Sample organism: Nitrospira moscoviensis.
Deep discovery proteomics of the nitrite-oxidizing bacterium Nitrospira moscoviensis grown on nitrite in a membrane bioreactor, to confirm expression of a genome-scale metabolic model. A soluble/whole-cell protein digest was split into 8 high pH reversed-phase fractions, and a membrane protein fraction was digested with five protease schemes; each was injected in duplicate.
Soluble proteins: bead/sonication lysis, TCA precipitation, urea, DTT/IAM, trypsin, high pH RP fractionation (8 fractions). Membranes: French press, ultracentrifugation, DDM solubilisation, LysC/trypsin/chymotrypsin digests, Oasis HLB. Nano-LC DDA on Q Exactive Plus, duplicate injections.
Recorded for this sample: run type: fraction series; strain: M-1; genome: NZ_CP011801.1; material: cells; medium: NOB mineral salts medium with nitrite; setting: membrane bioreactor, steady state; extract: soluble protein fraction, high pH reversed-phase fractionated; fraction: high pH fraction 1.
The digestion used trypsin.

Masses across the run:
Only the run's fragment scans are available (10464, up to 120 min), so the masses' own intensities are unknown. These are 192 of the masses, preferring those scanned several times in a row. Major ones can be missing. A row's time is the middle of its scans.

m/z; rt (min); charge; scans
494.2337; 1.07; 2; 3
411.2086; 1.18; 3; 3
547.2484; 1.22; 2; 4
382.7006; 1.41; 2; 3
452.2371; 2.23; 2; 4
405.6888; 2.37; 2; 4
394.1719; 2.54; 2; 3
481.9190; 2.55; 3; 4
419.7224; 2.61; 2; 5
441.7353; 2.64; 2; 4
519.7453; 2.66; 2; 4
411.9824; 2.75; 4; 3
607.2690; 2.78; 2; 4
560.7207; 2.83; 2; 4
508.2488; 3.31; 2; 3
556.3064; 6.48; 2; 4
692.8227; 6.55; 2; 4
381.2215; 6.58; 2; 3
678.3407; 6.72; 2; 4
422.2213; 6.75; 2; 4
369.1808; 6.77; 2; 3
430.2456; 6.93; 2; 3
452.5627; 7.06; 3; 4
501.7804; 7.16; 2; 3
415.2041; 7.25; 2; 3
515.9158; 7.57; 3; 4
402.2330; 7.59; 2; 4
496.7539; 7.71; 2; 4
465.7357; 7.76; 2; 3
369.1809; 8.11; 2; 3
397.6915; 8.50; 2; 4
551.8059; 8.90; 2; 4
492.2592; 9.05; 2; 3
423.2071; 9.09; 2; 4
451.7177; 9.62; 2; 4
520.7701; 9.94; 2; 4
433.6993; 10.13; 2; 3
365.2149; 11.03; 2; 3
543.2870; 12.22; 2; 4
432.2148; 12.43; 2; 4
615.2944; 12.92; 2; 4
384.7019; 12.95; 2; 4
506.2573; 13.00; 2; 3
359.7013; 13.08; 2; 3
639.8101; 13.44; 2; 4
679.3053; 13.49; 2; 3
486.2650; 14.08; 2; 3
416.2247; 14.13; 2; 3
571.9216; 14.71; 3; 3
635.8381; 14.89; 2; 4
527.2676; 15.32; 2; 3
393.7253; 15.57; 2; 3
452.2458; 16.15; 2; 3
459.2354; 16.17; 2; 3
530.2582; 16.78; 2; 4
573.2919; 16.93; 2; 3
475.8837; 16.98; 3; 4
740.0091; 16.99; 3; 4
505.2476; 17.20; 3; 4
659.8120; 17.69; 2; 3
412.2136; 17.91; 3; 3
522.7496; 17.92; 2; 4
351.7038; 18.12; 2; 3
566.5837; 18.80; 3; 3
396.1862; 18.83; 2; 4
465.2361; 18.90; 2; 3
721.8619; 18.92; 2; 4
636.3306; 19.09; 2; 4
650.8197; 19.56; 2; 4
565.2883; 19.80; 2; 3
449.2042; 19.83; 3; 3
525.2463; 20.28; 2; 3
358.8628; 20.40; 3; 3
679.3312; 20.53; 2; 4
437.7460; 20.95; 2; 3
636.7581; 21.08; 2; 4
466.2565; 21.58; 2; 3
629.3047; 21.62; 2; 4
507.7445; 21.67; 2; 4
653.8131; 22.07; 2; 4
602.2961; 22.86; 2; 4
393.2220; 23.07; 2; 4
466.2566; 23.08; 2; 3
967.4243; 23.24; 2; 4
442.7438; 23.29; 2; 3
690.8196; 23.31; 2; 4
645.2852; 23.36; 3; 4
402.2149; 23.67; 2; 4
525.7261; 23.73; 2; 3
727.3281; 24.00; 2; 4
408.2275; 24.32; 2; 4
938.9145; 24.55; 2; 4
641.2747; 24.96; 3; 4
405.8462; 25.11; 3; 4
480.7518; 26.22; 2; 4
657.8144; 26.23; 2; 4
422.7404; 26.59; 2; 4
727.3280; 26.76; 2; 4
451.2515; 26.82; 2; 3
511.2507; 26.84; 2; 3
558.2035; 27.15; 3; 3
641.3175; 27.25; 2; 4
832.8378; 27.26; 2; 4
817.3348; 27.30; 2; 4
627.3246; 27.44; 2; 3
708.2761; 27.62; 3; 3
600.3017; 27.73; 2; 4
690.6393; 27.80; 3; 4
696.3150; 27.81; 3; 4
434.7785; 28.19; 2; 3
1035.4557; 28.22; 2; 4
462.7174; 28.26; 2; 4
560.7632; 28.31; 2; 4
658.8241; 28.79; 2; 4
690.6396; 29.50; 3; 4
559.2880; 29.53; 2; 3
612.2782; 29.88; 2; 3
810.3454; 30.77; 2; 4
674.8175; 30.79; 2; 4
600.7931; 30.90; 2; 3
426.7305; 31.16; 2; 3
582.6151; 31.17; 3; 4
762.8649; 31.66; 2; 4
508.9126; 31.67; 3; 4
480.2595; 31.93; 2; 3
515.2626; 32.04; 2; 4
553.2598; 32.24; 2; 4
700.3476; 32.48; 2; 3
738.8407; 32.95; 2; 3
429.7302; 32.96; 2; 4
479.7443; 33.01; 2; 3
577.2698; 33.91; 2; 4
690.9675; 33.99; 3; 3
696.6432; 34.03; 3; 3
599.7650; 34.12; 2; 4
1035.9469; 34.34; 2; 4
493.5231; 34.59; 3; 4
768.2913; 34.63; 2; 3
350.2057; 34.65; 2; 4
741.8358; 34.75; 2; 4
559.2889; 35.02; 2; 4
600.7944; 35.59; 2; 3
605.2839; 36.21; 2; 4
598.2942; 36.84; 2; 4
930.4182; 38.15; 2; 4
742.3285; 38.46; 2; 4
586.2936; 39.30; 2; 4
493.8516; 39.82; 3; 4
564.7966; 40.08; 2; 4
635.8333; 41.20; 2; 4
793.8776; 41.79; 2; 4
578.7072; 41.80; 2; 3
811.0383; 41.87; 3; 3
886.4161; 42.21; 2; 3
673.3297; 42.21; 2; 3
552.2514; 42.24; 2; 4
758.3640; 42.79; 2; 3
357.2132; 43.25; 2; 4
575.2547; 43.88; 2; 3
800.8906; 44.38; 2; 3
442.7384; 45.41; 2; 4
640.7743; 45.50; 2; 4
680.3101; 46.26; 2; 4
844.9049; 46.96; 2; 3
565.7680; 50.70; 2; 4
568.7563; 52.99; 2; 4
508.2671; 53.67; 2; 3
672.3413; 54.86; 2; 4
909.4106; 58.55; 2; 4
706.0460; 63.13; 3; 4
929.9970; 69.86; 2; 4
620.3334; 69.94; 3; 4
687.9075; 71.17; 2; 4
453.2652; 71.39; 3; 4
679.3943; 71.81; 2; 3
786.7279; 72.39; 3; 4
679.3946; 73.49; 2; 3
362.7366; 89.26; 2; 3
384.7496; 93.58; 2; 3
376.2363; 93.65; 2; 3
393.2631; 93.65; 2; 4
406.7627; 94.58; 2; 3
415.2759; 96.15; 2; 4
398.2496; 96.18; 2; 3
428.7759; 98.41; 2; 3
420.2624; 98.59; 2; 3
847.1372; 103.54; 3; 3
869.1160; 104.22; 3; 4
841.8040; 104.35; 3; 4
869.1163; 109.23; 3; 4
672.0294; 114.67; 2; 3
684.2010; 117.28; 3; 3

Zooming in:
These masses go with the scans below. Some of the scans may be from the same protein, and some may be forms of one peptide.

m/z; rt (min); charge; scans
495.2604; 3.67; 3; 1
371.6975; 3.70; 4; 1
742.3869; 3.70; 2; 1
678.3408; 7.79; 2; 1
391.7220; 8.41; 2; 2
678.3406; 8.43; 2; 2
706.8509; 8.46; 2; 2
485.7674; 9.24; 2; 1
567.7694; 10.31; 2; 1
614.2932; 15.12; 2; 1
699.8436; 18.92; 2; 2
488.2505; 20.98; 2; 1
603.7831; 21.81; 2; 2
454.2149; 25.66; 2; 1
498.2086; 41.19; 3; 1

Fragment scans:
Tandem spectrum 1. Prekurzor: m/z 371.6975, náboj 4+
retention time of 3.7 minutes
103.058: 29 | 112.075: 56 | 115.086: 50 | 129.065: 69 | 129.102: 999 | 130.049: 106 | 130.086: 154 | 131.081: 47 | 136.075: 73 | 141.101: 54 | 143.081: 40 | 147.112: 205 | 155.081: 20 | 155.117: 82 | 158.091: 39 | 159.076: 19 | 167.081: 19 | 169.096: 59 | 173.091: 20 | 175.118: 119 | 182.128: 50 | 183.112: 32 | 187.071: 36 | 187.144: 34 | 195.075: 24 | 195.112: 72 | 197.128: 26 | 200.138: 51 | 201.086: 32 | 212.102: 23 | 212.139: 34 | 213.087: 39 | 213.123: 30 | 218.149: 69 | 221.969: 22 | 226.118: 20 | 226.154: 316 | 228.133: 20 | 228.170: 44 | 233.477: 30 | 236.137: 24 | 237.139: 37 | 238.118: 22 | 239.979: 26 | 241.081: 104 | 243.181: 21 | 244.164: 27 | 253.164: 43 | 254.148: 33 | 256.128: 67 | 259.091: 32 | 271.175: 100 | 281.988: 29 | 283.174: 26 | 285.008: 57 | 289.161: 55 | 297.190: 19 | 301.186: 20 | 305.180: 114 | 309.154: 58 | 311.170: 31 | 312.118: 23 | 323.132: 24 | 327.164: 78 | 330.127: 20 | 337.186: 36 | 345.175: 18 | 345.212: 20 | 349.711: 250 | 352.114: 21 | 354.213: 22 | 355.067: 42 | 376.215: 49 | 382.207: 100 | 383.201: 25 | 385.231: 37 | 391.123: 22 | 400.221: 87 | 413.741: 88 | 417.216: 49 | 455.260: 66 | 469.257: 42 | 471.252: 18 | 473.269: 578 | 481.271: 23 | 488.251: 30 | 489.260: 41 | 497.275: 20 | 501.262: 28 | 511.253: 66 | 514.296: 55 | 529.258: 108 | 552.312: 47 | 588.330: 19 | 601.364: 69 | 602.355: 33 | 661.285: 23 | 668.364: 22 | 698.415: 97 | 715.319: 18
Fragment matches: 115.09 (internal AA-CO), 129.07 (internal GA), 129.10 (y_1-H2O), 130.09 (y_1-NH3), 131.08 (internal AS-CO), 141.10 (internal AP-CO), 143.08 (internal AA), 147.11 (y_1), 159.08 (internal AS), 169.10 (internal AP), 173.09 (internal AE-CO), 182.13 (b_2-H2O), 183.11 (b_2-NH3), 187.07 (internal EG), 200.14 (b_2), 201.09 (internal AE), 218.15 (y_2), 226.12 (internal GAP), 226.15 (internal PK), 228.13 (y_5-H2O²⁺), 233.48 (y_7³⁺), 237.14 (y_5²⁺), 241.08 (internal EE-H2O), 243.18 (a_3), 253.16 (b_3-H2O), 254.15 (b_3-NH3), 256.13 (b_5-H2O²⁺), 259.09 (internal EE), 271.18 (b_3), 297.19 (internal APK), 301.19 (y_6²⁺), 305.18 (y_3), 312.12 (internal AEE-H2O), 327.16 (internal PASA), 330.13 (internal AEE), 349.71 (y_7²⁺), 354.21 (internal GAPK), 376.22 (y_4), 382.21 (b_4-H2O), 385.23 (y_8²⁺), 400.22 (b_4), 413.74 (y_9²⁺), 455.26 (y_5-H2O), 469.26 (y_10-H2O²⁺), 473.27 (y_5), 481.27 (internal PKPAS), 501.26 (a_5), 511.25 (b_5-H2O), 529.26 (b_5), 552.31 (internal PKPASA), 601.36 (y_6), 698.42 (y_7), 715.32 (b_7)
Sequence: KAAEEEGAPKPASAK - confident, 99%

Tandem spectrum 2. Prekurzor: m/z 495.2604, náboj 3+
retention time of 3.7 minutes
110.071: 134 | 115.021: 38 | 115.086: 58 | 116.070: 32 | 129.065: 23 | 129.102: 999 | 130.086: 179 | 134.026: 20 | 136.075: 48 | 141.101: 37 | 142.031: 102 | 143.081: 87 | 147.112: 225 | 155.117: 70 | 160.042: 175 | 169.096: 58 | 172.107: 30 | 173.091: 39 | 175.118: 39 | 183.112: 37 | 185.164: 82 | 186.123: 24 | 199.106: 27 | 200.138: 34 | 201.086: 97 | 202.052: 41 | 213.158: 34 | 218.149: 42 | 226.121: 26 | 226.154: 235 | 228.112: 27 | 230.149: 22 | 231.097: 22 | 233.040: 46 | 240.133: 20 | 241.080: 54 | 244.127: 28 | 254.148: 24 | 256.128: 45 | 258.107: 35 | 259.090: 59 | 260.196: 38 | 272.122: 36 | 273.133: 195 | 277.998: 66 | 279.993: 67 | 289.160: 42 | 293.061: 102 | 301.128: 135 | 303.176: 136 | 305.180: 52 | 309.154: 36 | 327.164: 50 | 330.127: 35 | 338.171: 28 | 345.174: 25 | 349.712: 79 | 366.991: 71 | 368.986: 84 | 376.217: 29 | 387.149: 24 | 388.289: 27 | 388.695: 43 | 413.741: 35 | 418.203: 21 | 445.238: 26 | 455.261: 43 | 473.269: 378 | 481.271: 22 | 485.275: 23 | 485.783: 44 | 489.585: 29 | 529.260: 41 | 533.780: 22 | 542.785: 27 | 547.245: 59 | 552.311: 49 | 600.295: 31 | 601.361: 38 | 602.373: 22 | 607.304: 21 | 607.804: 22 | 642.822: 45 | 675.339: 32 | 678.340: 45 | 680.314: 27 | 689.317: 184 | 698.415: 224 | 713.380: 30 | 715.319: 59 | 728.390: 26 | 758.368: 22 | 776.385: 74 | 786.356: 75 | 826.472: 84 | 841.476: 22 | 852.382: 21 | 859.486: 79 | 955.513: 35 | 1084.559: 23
The same neutral mass as scan 1, at another charge and at about the same time. The peaks in common include scan 1's y_2, y_3, y_4, y_5, y_6, y_7, y_7²⁺ and y_9²⁺.
Fragment matches: 129.10 (y_1-H2O), 130.09 (y_1-NH3), 147.11 (y_1), 183.11 (b_2-NH3), 200.14 (b_2), 218.15 (y_2), 254.15 (b_3-NH3), 256.13 (b_5-H2O²⁺), 258.11 (internal EGA), 272.12 (internal AAE), 305.18 (y_3), 327.16 (internal PASA), 330.13 (internal AEE), 349.71 (y_7²⁺), 376.22 (y_4), 387.15 (internal EEGA), 413.74 (y_9²⁺), 455.26 (y_5-H2O), 473.27 (y_5), 481.27 (internal PKPAS), 489.59 (p-NH3³⁺), 529.26 (b_5), 533.78 (y_11-H2O²⁺), 542.79 (y_11²⁺), 552.31 (internal PKPASA), 601.36 (y_6), 607.30 (y_12²⁺), 607.80 (y_12²⁺ M+1), 642.82 (y_13²⁺), 678.34 (y_14²⁺), 698.42 (y_7), 715.32 (b_7), 758.37 (a_8), 786.36 (b_8), 826.47 (y_9), 955.51 (y_10), 1084.56 (y_11)
Sequence: KAAEEEGAPKPASAK - confident, 99%

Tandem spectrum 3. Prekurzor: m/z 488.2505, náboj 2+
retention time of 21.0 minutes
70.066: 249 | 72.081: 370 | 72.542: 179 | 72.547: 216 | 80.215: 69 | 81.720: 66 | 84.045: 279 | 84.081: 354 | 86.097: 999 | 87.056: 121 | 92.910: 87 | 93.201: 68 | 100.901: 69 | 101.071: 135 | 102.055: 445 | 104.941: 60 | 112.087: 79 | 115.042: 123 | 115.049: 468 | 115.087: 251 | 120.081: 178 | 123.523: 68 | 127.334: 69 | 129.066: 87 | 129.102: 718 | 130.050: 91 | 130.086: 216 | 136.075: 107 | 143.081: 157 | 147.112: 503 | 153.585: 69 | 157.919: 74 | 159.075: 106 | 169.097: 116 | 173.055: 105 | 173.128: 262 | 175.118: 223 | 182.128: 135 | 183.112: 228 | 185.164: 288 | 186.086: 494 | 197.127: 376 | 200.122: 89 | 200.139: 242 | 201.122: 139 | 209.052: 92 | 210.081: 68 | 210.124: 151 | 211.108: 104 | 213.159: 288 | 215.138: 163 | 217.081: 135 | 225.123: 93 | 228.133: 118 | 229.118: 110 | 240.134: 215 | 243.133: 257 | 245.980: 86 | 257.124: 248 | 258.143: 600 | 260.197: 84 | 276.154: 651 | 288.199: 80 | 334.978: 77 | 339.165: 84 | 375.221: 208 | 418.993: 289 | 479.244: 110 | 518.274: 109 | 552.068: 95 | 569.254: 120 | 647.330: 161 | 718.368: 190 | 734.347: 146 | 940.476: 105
Fragment matches: 84.05 (E-H2O immonium), 84.08 (K-NH3 immonium), 86.10 (L/I immonium), 101.07 (a_1), 102.06 (E immonium), 129.10 (y_1-H2O), 130.09 (y_1-NH3), 147.11 (y_1), 225.12 (b_2-NH3), 258.14 (y_2-H2O), 276.15 (y_2), 479.24 (p-H2O²⁺), 518.27 (y_4), 569.25 (b_5-H2O), 647.33 (y_5), 734.35 (y_6)
Sequence: QLSEEIEK - probable, 90%

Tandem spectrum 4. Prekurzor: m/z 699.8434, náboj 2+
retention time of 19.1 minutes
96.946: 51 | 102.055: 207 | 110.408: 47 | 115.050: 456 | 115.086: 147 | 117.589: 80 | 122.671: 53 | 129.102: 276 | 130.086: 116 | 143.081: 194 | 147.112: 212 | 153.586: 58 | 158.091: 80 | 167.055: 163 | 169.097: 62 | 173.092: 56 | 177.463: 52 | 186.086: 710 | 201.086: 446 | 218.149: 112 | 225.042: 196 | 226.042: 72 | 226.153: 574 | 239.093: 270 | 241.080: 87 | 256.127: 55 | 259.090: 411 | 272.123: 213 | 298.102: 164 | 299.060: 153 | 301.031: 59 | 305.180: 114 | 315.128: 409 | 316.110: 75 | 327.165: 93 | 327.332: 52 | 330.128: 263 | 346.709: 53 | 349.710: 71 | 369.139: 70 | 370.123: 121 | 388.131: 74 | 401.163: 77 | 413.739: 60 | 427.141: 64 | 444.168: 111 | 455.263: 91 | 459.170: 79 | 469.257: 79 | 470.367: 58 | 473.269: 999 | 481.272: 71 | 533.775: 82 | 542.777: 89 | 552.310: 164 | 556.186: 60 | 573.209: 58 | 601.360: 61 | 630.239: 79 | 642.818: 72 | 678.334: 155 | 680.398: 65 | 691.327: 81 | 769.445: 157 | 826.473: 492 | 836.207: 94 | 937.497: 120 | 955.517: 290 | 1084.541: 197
Relative to scan 2, the neutral mass is about 85.09 Da lighter. The peaks in common include scan 2's y_6, y_7²⁺, y_9, y_9²⁺, y_10, y_11, y_11²⁺ and y_13²⁺. Moved by the same mass: that scan's b_2 to 115.05 (b_1 here), b_5 to 444.17 (b_4 here), b_7 to 630.24 (b_6 here).
Fragment matches: 102.06 (E immonium), 115.05 (b_1), 129.10 (y_1-H2O), 130.09 (y_1-NH3), 147.11 (y_1), 158.09 (a_2), 169.10 (internal AP), 173.09 (internal AE-CO), 186.09 (b_2), 201.09 (internal AE), 218.15 (y_2), 226.15 (internal PK), 241.08 (internal EE-H2O), 256.13 (internal PAS), 259.09 (internal EE), 298.10 (internal EEG-H2O), 305.18 (y_3), 315.13 (b_3), 316.11 (internal EEG), 327.17 (internal PASA), 330.13 (internal AEE), 349.71 (y_7²⁺), 370.12 (internal EEE-H2O), 388.13 (internal EEE), 413.74 (y_9²⁺), 444.17 (b_4), 455.26 (y_5-H2O), 459.17 (internal AEEE), 469.26 (y_10-H2O²⁺), 473.27 (y_5), 481.27 (internal PKPAS), 533.78 (y_11-H2O²⁺), 542.78 (y_11²⁺), 552.31 (internal PKPASA), 573.21 (b_5), 601.36 (y_6), 630.24 (b_6), 642.82 (y_13²⁺), 680.40 (y_7-H2O), 691.33 (p-NH3²⁺), 769.45 (y_8), 826.47 (y_9), 937.50 (y_10-H2O), 955.52 (y_10), 1084.54 (y_11)
Sequence: [+43.0058]-AAEEEGAPKPASAK - probable, 85%

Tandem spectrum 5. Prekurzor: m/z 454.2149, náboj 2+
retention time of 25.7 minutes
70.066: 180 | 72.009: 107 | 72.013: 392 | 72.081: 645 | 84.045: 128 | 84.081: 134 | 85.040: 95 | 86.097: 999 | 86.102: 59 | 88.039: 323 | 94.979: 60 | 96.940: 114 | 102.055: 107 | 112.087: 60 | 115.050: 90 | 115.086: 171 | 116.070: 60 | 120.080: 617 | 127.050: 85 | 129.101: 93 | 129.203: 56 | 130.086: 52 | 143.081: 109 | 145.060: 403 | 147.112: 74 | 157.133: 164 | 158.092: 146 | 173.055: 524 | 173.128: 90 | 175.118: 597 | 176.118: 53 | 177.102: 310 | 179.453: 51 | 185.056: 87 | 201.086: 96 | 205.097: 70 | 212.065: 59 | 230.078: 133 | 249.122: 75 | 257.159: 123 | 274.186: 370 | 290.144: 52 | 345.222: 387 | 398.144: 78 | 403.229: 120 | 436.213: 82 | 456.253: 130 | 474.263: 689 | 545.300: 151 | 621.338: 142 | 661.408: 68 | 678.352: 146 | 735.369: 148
Fragment matches: 72.08 (V immonium), 84.05 (E-H2O immonium), 88.04 (a_1), 102.06 (E immonium), 112.09 (R-NH3 immonium), 115.05 (internal GG), 120.08 (F immonium), 145.06 (a_2), 158.09 (y_1-NH3), 173.06 (b_2), 175.12 (y_1), 177.10 (internal GF-CO), 201.09 (internal EA), 205.10 (internal GF), 212.07 (b_3-H2O), 230.08 (b_3), 257.16 (y_2-NH3), 274.19 (y_2), 345.22 (y_3), 456.25 (y_4-H2O), 474.26 (y_4), 621.34 (y_5), 678.35 (y_6), 735.37 (y_7)
Sequence: DGGGFEAVR - confident, 99%

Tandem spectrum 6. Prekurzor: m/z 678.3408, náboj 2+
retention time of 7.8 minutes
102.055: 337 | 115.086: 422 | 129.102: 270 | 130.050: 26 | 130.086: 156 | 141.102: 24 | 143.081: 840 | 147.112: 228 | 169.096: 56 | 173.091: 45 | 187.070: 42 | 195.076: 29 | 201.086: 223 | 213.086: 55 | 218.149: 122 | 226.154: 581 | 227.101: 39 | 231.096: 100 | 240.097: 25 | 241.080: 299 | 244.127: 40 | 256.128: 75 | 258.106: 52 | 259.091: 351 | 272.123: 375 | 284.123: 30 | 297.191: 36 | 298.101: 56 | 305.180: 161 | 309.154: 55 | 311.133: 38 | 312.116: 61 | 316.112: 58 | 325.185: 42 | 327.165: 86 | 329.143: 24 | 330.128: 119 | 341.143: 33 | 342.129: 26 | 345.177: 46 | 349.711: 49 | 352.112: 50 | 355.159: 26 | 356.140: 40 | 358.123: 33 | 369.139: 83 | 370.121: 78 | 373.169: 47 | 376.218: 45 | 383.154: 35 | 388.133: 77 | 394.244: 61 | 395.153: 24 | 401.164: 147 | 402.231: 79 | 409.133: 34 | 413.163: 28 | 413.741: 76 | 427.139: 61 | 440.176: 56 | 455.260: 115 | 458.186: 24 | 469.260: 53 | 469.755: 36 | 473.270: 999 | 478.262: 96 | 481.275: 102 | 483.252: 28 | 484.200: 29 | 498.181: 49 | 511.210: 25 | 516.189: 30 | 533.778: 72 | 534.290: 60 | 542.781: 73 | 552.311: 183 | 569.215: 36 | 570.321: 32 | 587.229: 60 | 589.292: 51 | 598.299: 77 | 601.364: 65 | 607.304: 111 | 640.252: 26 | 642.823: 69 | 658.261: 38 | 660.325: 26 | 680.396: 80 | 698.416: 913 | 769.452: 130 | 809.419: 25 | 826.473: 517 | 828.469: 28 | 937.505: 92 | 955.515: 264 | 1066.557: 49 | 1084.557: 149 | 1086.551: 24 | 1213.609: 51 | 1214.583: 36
Compared with scan 4, the neutral mass is about 43.01 Da lighter. The peaks in common include that scan's y_7²⁺, y_8, y_9, y_9²⁺, y_10, y_11, y_11²⁺ and y_13²⁺. Moved by the same mass: scan 4's b_2 to 143.08, b_3 to 272.12, b_4 to 401.16, b_6 to 587.23.
Fragment matches: 102.06 (E immonium), 115.09 (a_2), 129.10 (y_1-H2O), 130.09 (y_1-NH3), 141.10 (internal AP-CO), 143.08 (b_2), 147.11 (y_1), 169.10 (internal AP), 173.09 (internal AE-CO), 187.07 (internal EG), 201.09 (internal AE), 218.15 (y_2), 226.15 (internal PK), 231.10 (internal EE-CO), 240.10 (internal EGA-H2O), 241.08 (internal EE-H2O), 244.13 (a_3), 256.13 (internal PAS), 258.11 (internal EGA), 259.09 (internal EE), 272.12 (b_3), 297.19 (internal APK), 298.10 (internal EEG-H2O), 305.18 (y_3), 312.12 (internal AEE-H2O), 316.11 (internal EEG), 327.17 (internal PASA), 330.13 (internal AEE), 349.71 (y_7²⁺), 355.16 (internal EGAP), 370.12 (internal EEE-H2O), 373.17 (a_4), 376.22 (y_4), 383.15 (b_4-H2O), 388.13 (internal EEE), 394.24 (internal APKP), 401.16 (b_4), 413.74 (y_9²⁺), 455.26 (y_5-H2O), 469.26 (y_10-H2O²⁺), 473.27 (y_5), 478.26 (y_10²⁺), 481.28 (internal PKPAS), 533.78 (y_11-H2O²⁺), 542.78 (y_11²⁺), 552.31 (internal PKPASA), 569.22 (b_6-H2O), 587.23 (b_6), 598.30 (y_12-H2O²⁺), 601.36 (y_6), 607.30 (y_12²⁺), 640.25 (b_7-H2O), 642.82 (y_13²⁺), 658.26 (b_7), 698.42 (y_7), 769.45 (y_8), 826.47 (y_9), 937.51 (y_10-H2O), 955.52 (y_10), 1066.56 (y_11-H2O), 1084.56 (y_11), 1213.61 (y_12)
Sequence: AAEEEGAPKPASAK - confident, 99%

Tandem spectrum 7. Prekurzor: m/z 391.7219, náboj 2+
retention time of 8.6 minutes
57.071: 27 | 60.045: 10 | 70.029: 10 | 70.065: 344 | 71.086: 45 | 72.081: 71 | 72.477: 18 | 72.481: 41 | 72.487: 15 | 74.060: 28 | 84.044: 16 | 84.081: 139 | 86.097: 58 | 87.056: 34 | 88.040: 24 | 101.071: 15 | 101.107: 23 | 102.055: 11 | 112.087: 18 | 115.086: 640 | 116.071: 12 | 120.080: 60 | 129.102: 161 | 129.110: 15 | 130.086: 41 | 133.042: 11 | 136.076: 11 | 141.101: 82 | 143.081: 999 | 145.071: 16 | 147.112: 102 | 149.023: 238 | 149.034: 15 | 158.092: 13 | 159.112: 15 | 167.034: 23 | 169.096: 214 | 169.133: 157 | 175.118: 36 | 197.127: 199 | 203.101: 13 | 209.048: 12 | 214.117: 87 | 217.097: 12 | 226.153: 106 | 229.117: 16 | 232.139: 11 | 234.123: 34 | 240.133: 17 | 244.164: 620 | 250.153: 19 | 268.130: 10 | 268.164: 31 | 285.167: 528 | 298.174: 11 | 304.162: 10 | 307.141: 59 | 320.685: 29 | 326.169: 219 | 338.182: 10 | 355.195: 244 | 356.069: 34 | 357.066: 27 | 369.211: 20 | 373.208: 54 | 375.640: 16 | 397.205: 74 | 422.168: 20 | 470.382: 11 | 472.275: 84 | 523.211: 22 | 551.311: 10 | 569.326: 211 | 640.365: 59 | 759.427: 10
Fragment matches: 70.07 (P immonium), 72.08 (V immonium), 84.04 (E-H2O immonium), 84.08 (K-NH3 immonium), 101.11 (K immonium), 102.06 (E immonium), 115.09 (a_2), 129.10 (y_1-H2O), 130.09 (y_1-NH3), 141.10 (internal AP-CO), 143.08 (b_2), 147.11 (y_1), 169.10 (internal AP), 169.13 (internal PV-CO), 197.13 (internal PV), 214.12 (b_3), 226.15 (y_2-H2O), 229.12 (internal VE), 240.13 (internal AAP), 244.16 (y_2), 268.16 (internal APV), 285.17 (y_5²⁺), 320.69 (y_6²⁺), 326.17 (internal PVE), 355.20 (y_3-H2O), 373.21 (y_3), 397.21 (internal APVE), 472.28 (y_4), 551.31 (y_5-H2O), 569.33 (y_5), 640.37 (y_6)
Sequence: AAAPVEPK - confident, 99%

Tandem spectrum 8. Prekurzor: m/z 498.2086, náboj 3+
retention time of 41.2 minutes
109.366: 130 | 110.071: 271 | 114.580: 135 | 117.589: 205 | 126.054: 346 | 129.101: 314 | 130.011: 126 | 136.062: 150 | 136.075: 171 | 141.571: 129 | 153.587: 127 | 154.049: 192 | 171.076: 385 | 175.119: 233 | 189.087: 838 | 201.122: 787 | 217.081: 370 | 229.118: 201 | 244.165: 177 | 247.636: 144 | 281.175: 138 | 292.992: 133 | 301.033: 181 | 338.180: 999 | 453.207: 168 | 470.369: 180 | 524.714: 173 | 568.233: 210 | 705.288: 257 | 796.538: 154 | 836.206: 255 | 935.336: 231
Fragment matches: 110.07 (H immonium), 136.08 (Y immonium), 175.12 (y_1), 189.09 (a_2), 201.12 (internal DL-CO), 217.08 (b_2), 229.12 (internal DL), 338.18 (y_2), 453.21 (y_3), 524.71 (y_8²⁺), 568.23 (y_4), 705.29 (y_5), 935.34 (y_7)
Sequence: SEDLLDDHDDYR - confident, 99%

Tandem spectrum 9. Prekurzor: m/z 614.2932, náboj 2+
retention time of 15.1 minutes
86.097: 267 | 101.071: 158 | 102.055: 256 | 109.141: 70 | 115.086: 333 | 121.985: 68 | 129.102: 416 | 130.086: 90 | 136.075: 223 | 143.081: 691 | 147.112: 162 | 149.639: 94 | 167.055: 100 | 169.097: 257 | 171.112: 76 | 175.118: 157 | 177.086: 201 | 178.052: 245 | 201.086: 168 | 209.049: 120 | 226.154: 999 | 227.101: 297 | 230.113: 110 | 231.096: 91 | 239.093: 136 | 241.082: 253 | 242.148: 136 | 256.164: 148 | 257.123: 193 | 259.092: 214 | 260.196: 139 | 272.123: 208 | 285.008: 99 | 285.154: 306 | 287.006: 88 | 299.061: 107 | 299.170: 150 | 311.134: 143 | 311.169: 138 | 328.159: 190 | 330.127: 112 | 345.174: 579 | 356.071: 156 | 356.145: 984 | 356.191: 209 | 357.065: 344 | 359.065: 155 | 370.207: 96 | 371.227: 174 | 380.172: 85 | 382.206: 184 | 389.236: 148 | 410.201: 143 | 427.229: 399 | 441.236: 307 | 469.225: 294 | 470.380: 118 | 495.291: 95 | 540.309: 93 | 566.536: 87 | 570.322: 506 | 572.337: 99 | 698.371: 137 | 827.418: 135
Relative to scan 6, the neutral mass is about 128.10 Da lighter. The peaks in common include scan 6's b_2 and b_3. Moved by the same mass: scan 6's y_3 to 177.09 (y_2 here), y_5 to 345.17 (y_4 here), y_7 to 570.32 (y_6 here), y_9 to 698.37 (y_8 here), y_10 to 827.42 (y_9 here).
Fragment matches: 102.06 (E immonium), 115.09 (a_2), 143.08 (b_2), 177.09 (y_2), 230.11 (y_3-H2O), 272.12 (b_3), 330.13 (internal AEE), 345.17 (y_4), 570.32 (y_6), 698.37 (y_8), 827.42 (y_9)
Sequence: AAEEEGAPKPASA - confident, 99%

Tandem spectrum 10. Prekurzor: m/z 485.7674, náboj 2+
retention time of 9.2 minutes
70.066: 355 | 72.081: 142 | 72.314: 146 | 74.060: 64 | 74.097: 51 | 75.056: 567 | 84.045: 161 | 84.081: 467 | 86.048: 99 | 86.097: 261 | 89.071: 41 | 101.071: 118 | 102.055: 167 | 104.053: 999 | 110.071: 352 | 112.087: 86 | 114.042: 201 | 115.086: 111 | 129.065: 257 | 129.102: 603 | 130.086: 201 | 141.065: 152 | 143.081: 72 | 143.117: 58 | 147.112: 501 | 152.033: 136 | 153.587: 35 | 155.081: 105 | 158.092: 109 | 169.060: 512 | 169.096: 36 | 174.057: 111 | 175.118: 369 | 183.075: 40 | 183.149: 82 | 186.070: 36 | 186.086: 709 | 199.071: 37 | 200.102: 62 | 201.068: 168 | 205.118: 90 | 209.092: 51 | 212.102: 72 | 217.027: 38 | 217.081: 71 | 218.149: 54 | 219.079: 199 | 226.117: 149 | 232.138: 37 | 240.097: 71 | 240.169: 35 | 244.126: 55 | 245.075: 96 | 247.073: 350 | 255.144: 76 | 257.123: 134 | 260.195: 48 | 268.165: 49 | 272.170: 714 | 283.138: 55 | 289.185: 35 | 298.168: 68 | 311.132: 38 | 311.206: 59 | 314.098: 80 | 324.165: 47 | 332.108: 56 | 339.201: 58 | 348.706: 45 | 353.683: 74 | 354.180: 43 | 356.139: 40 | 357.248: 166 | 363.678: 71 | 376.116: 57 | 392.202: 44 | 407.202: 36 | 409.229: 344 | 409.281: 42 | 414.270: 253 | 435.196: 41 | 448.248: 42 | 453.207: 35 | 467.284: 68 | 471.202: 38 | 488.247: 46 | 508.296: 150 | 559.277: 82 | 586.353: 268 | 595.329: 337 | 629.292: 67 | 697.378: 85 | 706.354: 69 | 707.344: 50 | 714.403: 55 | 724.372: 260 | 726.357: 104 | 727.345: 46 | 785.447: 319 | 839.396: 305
Fragment matches: 70.07 (P immonium), 74.06 (T immonium), 84.05 (Q-NH3 immonium), 84.08 (K-NH3 immonium), 86.10 (L/I immonium), 101.07 (Q immonium), 129.10 (y_1-H2O), 130.09 (y_1-NH3), 147.11 (y_1), 158.09 (a_2), 169.06 (b_2-NH3), 186.09 (b_2), 226.12 (internal AGP), 240.10 (b_3-NH3), 257.12 (b_3), 260.20 (y_2), 268.17 (internal GPI), 339.20 (internal AGPI), 348.71 (y_7-H2O²⁺), 357.25 (y_3), 414.27 (y_4), 448.25 (y_9-H2O²⁺), 586.35 (y_6), 697.38 (y_7-NH3), 785.45 (y_8)
Sequence: GQAQTAGPIK - confident, 99%
Further peaks fit a co-eluting peptide: MDESVHPR, charge 2, m/z 485.72; its peaks: 175.12 (y_1), 247.07 (b_2), 272.17 (y_2), 376.12 (b_3), 409.23 (y_3), 508.30 (y_4), 595.33 (y_5), 724.37 (y_6), 839.40 (y_7)

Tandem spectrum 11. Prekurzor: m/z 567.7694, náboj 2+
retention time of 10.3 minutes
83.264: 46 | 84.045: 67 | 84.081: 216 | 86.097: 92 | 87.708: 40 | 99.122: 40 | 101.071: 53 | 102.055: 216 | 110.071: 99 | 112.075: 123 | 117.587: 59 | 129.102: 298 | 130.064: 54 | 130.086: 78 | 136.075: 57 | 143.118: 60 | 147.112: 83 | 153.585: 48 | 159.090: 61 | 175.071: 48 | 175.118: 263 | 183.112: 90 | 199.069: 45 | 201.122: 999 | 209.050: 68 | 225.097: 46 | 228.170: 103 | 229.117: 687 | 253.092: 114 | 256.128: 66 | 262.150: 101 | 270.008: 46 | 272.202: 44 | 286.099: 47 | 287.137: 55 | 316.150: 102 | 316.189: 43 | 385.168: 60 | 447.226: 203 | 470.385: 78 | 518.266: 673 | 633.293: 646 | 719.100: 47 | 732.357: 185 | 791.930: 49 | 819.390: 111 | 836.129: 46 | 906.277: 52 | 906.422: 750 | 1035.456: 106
Fragment matches: 84.05 (E-H2O immonium), 101.07 (Q immonium), 102.06 (E immonium), 175.07 (internal SS), 175.12 (y_1), 201.12 (a_2), 229.12 (b_2), 262.15 (y_2), 316.15 (b_3), 385.17 (b_4-H2O), 447.23 (y_4), 518.27 (y_5), 633.29 (y_6), 732.36 (y_7), 819.39 (y_8), 906.42 (y_9), 1035.46 (y_10)
Sequence: VESSVDAGQSR - confident, 99%

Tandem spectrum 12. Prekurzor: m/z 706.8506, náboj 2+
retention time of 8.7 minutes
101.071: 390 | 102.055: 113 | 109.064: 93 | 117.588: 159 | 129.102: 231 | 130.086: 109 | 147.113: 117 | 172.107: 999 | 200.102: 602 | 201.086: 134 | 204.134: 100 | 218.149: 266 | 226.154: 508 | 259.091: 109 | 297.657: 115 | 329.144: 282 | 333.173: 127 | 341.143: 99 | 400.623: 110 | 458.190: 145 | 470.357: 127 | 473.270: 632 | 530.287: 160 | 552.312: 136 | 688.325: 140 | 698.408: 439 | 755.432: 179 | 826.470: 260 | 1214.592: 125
Relative to scan 6, the neutral mass is about 57.02 Da heavier. Recurring here: that scan's y_1, y_2, y_5, y_7 and y_9. Moved by the same mass: scan 6's b_2 to 200.10, b_3 to 329.14, b_4 to 458.19.
Fragment matches: 101.07 (a_1), 102.06 (E immonium), 129.10 (y_1-H2O), 130.09 (y_1-NH3), 147.11 (y_1), 172.11 (a_2), 200.10 (b_2), 201.09 (internal AE), 218.15 (y_2), 226.15 (internal PK), 259.09 (internal EE), 329.14 (b_3), 458.19 (b_4), 473.27 (y_5), 552.31 (internal PKPASA), 698.41 (y_7), 826.47 (y_9)
Sequence: [+57.0215]-AAEEEGAPKPASAK - likely, 70%

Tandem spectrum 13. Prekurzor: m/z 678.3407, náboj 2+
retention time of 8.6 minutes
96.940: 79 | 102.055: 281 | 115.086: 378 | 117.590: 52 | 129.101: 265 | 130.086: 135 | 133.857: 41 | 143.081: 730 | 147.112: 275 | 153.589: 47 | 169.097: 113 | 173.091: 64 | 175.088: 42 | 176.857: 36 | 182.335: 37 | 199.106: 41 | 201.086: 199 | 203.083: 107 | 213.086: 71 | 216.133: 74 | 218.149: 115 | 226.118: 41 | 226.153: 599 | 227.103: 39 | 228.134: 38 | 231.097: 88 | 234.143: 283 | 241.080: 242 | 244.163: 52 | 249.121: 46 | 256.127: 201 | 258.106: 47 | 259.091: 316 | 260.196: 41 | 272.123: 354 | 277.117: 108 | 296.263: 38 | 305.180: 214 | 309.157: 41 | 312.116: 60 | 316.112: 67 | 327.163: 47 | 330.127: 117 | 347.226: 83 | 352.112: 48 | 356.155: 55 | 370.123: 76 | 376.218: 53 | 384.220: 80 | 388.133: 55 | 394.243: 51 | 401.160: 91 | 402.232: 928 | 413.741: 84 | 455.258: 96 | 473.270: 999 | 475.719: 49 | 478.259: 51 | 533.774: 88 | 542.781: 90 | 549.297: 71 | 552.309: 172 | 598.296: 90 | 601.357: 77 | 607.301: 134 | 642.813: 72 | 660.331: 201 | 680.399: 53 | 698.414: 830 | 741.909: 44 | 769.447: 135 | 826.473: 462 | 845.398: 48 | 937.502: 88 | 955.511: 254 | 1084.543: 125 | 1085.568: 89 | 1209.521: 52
Same precursor as scan 6. Recurring here: that scan's y_9, y_9²⁺, y_10, y_10²⁺, y_11, y_11²⁺, y_12²⁺ and y_13²⁺.
Fragment matches: 102.06 (E immonium), 115.09 (a_2), 129.10 (y_1-H2O), 130.09 (y_1-NH3), 143.08 (b_2), 147.11 (y_1), 169.10 (internal AP), 173.09 (internal AE-CO), 201.09 (internal AE), 218.15 (y_2), 226.12 (internal GAP), 226.15 (internal PK), 231.10 (internal EE-CO), 241.08 (internal EE-H2O), 256.13 (internal PAS), 258.11 (internal EGA), 259.09 (internal EE), 272.12 (b_3), 305.18 (y_3), 312.12 (internal AEE-H2O), 316.11 (internal EEG), 327.16 (internal PASA), 330.13 (internal AEE), 370.12 (internal EEE-H2O), 376.22 (y_4), 384.22 (internal KPAS), 388.13 (internal EEE), 394.24 (internal APKP), 401.16 (b_4), 413.74 (y_9²⁺), 455.26 (y_5-H2O), 473.27 (y_5), 478.26 (y_10²⁺), 533.77 (y_11-H2O²⁺), 542.78 (y_11²⁺), 552.31 (internal PKPASA), 598.30 (y_12-H2O²⁺), 601.36 (y_6), 607.30 (y_12²⁺), 642.81 (y_13²⁺), 680.40 (y_7-H2O), 698.41 (y_7), 769.45 (y_8), 826.47 (y_9), 937.50 (y_10-H2O), 955.51 (y_10), 1084.54 (y_11)
Sequence: AAEEEGAPKPASAK - confident, 99%

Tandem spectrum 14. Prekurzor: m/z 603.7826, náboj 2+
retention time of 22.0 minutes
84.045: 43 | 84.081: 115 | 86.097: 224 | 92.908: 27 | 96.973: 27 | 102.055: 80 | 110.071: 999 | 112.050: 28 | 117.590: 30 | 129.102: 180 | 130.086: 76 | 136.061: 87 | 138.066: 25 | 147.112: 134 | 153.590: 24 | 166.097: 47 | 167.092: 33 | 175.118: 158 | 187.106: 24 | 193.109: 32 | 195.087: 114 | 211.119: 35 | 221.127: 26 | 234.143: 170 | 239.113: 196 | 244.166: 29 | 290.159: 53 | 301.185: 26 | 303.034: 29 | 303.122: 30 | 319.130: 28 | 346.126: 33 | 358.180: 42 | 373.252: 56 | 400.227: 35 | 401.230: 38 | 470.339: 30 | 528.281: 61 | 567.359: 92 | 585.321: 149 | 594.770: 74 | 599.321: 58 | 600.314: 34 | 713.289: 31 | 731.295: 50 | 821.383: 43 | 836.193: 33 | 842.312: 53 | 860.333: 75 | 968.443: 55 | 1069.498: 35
Fragment matches: 84.05 (E-H2O immonium), 84.08 (K-NH3 immonium), 86.10 (L/I immonium), 102.06 (E immonium), 110.07 (H immonium), 129.10 (y_1-H2O), 130.09 (y_1-NH3), 147.11 (y_1), 211.12 (a_2), 234.14 (y_2), 239.11 (b_2), 713.29 (b_6-H2O), 731.30 (b_6), 821.38 (y_7), 860.33 (b_7), 968.44 (y_8), 1069.50 (y_9)
Sequence: HTFSEEEISK - confident, 99%

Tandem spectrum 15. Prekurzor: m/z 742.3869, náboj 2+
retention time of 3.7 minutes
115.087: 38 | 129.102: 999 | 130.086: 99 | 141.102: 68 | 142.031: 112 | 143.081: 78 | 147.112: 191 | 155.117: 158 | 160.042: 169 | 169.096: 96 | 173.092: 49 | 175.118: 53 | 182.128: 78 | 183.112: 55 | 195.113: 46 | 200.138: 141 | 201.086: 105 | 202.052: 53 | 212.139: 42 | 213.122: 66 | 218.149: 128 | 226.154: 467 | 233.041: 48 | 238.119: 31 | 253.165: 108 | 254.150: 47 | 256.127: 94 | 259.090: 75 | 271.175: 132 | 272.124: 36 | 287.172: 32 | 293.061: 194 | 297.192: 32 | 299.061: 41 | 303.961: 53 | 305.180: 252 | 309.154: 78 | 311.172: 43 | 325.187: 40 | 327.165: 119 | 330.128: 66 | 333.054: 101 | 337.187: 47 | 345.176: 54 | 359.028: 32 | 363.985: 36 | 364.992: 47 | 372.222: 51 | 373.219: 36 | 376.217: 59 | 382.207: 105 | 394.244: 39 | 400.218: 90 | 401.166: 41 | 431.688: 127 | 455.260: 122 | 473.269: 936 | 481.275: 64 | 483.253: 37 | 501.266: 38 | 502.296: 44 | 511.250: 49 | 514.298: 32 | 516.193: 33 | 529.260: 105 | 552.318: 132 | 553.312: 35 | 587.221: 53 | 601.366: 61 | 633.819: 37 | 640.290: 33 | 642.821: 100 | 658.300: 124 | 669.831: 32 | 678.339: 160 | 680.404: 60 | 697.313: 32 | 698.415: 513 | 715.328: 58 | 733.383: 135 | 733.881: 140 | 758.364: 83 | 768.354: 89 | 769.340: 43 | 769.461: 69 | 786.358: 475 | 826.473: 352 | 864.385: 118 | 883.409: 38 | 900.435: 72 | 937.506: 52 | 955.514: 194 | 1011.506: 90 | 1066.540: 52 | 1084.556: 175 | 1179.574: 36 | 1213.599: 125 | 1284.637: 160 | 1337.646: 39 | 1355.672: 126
Same neutral mass as scan 2, at another charge and at about the same time. Shared peaks include that scan's y_5, y_6, y_7, y_9, y_10, y_11, y_13²⁺ and y_14²⁺.
Fragment matches: 115.09 (internal AA-CO), 129.10 (y_1-H2O), 130.09 (y_1-NH3), 141.10 (internal AP-CO), 143.08 (internal AA), 147.11 (y_1), 169.10 (internal AP), 173.09 (internal AE-CO), 182.13 (b_2-H2O), 183.11 (b_2-NH3), 200.14 (b_2), 201.09 (internal AE), 218.15 (y_2), 226.15 (internal PK), 238.12 (internal PAS-H2O), 253.17 (b_3-H2O), 254.15 (b_3-NH3), 256.13 (internal PAS), 259.09 (internal EE), 271.18 (b_3), 272.12 (internal AAE), 287.17 (y_3-H2O), 297.19 (internal APK), 305.18 (y_3), 327.17 (internal PASA), 330.13 (internal AEE), 372.22 (a_4), 376.22 (y_4), 382.21 (b_4-H2O), 394.24 (internal APKP), 400.22 (b_4), 401.17 (internal AAEE), 455.26 (y_5-H2O), 473.27 (y_5), 481.28 (internal PKPAS), 501.27 (a_5), 511.25 (b_5-H2O), 529.26 (b_5), 601.37 (y_6), 633.82 (b_13²⁺), 640.29 (b_6-H2O), 642.82 (y_13²⁺), 658.30 (b_6), 669.83 (y_14-NH3²⁺), 678.34 (y_14²⁺), 680.40 (y_7-H2O), 697.31 (b_7-H2O), 698.42 (y_7), 715.33 (b_7), 733.38 (p-H2O²⁺), 733.88 (p-NH3²⁺), 758.36 (a_8), 768.35 (b_8-H2O), 786.36 (b_8), 826.47 (y_9), 883.41 (b_9), 937.51 (y_10-H2O), 955.51 (y_10), 1011.51 (b_10), 1066.54 (y_11-H2O), 1084.56 (y_11), 1213.60 (y_12), 1284.64 (y_13), 1355.67 (y_14)
Sequence: KAAEEEGAPKPASAK - confident, 99%

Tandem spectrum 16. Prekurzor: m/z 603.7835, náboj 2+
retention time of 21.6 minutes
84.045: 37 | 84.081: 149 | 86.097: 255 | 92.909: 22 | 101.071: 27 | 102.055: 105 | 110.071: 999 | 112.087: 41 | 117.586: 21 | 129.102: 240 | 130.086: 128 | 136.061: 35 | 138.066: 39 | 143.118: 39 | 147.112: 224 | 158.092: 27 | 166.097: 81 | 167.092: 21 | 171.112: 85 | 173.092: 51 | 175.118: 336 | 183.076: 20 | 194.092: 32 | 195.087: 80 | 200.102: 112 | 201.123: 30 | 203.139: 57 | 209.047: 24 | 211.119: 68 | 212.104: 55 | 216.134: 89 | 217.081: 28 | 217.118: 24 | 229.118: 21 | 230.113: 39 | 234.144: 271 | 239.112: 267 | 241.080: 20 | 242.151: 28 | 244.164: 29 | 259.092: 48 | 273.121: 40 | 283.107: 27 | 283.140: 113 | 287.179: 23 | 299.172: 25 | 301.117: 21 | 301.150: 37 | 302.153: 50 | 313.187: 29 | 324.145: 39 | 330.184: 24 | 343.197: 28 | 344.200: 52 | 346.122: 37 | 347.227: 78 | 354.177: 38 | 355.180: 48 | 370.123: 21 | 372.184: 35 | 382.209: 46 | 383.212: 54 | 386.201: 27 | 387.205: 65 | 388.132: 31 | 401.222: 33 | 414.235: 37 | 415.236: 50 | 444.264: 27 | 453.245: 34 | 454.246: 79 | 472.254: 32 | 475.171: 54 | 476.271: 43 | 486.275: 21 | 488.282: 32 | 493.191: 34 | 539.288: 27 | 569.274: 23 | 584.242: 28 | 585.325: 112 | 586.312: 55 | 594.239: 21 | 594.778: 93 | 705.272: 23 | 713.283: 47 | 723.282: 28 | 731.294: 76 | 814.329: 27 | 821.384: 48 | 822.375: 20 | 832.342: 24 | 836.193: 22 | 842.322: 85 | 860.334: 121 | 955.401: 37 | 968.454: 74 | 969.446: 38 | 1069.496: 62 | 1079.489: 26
The same precursor as scan 14 and at about the same time. Recurring here: that scan's b_2, b_6, b_7, y_1, y_2, y_7, y_8 and y_9.
Fragment matches: 84.05 (E-H2O immonium), 84.08 (K-NH3 immonium), 86.10 (L/I immonium), 102.06 (E immonium), 110.07 (H immonium), 129.10 (y_1-H2O), 130.09 (y_1-NH3), 147.11 (y_1), 201.12 (internal IS), 211.12 (a_2), 216.13 (y_2-H2O), 217.08 (internal SE), 217.12 (y_2-NH3), 234.14 (y_2), 239.11 (b_2), 241.08 (internal EE-H2O), 259.09 (internal EE), 346.12 (internal SEE), 347.23 (y_3), 370.12 (internal EEE-H2O), 388.13 (internal EEE), 476.27 (y_4), 493.19 (internal FSEE), 584.24 (b_5-H2O), 594.78 (p-H2O²⁺), 713.28 (b_6-H2O), 731.29 (b_6), 821.38 (y_7), 832.34 (a_7), 842.32 (b_7-H2O), 860.33 (b_7), 955.40 (b_8-H2O), 968.45 (y_8), 1069.50 (y_9)
Sequence: HTFSEEEISK - confident, 99%

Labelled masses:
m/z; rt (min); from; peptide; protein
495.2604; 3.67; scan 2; KAAEEEGAPKPASAK; Uncharacterized protein (A0A0K2GA63)
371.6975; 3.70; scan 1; KAAEEEGAPKPASAK; Uncharacterized protein (A0A0K2GA63)
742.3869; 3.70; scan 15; KAAEEEGAPKPASAK; Uncharacterized protein (A0A0K2GA63)
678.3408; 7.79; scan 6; AAEEEGAPKPASAK; Uncharacterized protein (A0A0K2GA63)
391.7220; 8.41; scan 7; AAAPVEPK; Uncharacterized protein (A0A0K2GA63)
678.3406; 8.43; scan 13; AAEEEGAPKPASAK; Uncharacterized protein (A0A0K2GA63)
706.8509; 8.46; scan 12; [+57.0215]-AAEEEGAPKPASAK (uncertain); Uncharacterized protein (A0A0K2GA63), if the peptide is right
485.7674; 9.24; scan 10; GQAQTAGPIK; DUF4136 domain-containing protein (A0A0K2G8P2)
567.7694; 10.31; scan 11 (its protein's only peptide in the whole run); VESSVDAGQSR; Pentapeptide repeat-containing protein (A0A0K2G9W8) (rests on one peptide)
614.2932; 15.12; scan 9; AAEEEGAPKPASA; Uncharacterized protein (A0A0K2GA63)
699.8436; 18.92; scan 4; [+43.0058]-AAEEEGAPKPASAK; Uncharacterized protein (A0A0K2GA63)
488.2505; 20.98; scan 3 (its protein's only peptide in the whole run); QLSEEIEK; HEXXH motif domain-containing protein (A0A0K2GHG4) (rests on one peptide)
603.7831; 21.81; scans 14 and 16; HTFSEEEISK; DUF4136 domain-containing protein (A0A0K2G8P2)
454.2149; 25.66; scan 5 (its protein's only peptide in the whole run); DGGGFEAVR; histidine kinase (A0A0K2G6N8) (rests on one peptide)
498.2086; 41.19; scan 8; SEDLLDDHDDYR; Uncharacterized protein (A0A0K2GA63)

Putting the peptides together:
- Scans 1, 2, 4, 6, 7, 8, 9, 13 and 15: 5 peptides of Uncharacterized protein (NITMOv2_1336, A0A0K2GA63). These scans cover residues 76-98 and 140-151 of its 153 residues. Scan 12 may belong here too.
- Scans 10, 14 and 16: 2 peptides of DUF4136 domain-containing protein (NITMOv2_0893, A0A0K2G8P2). These scans cover residues 162-171 and 198-207 of its 212 residues.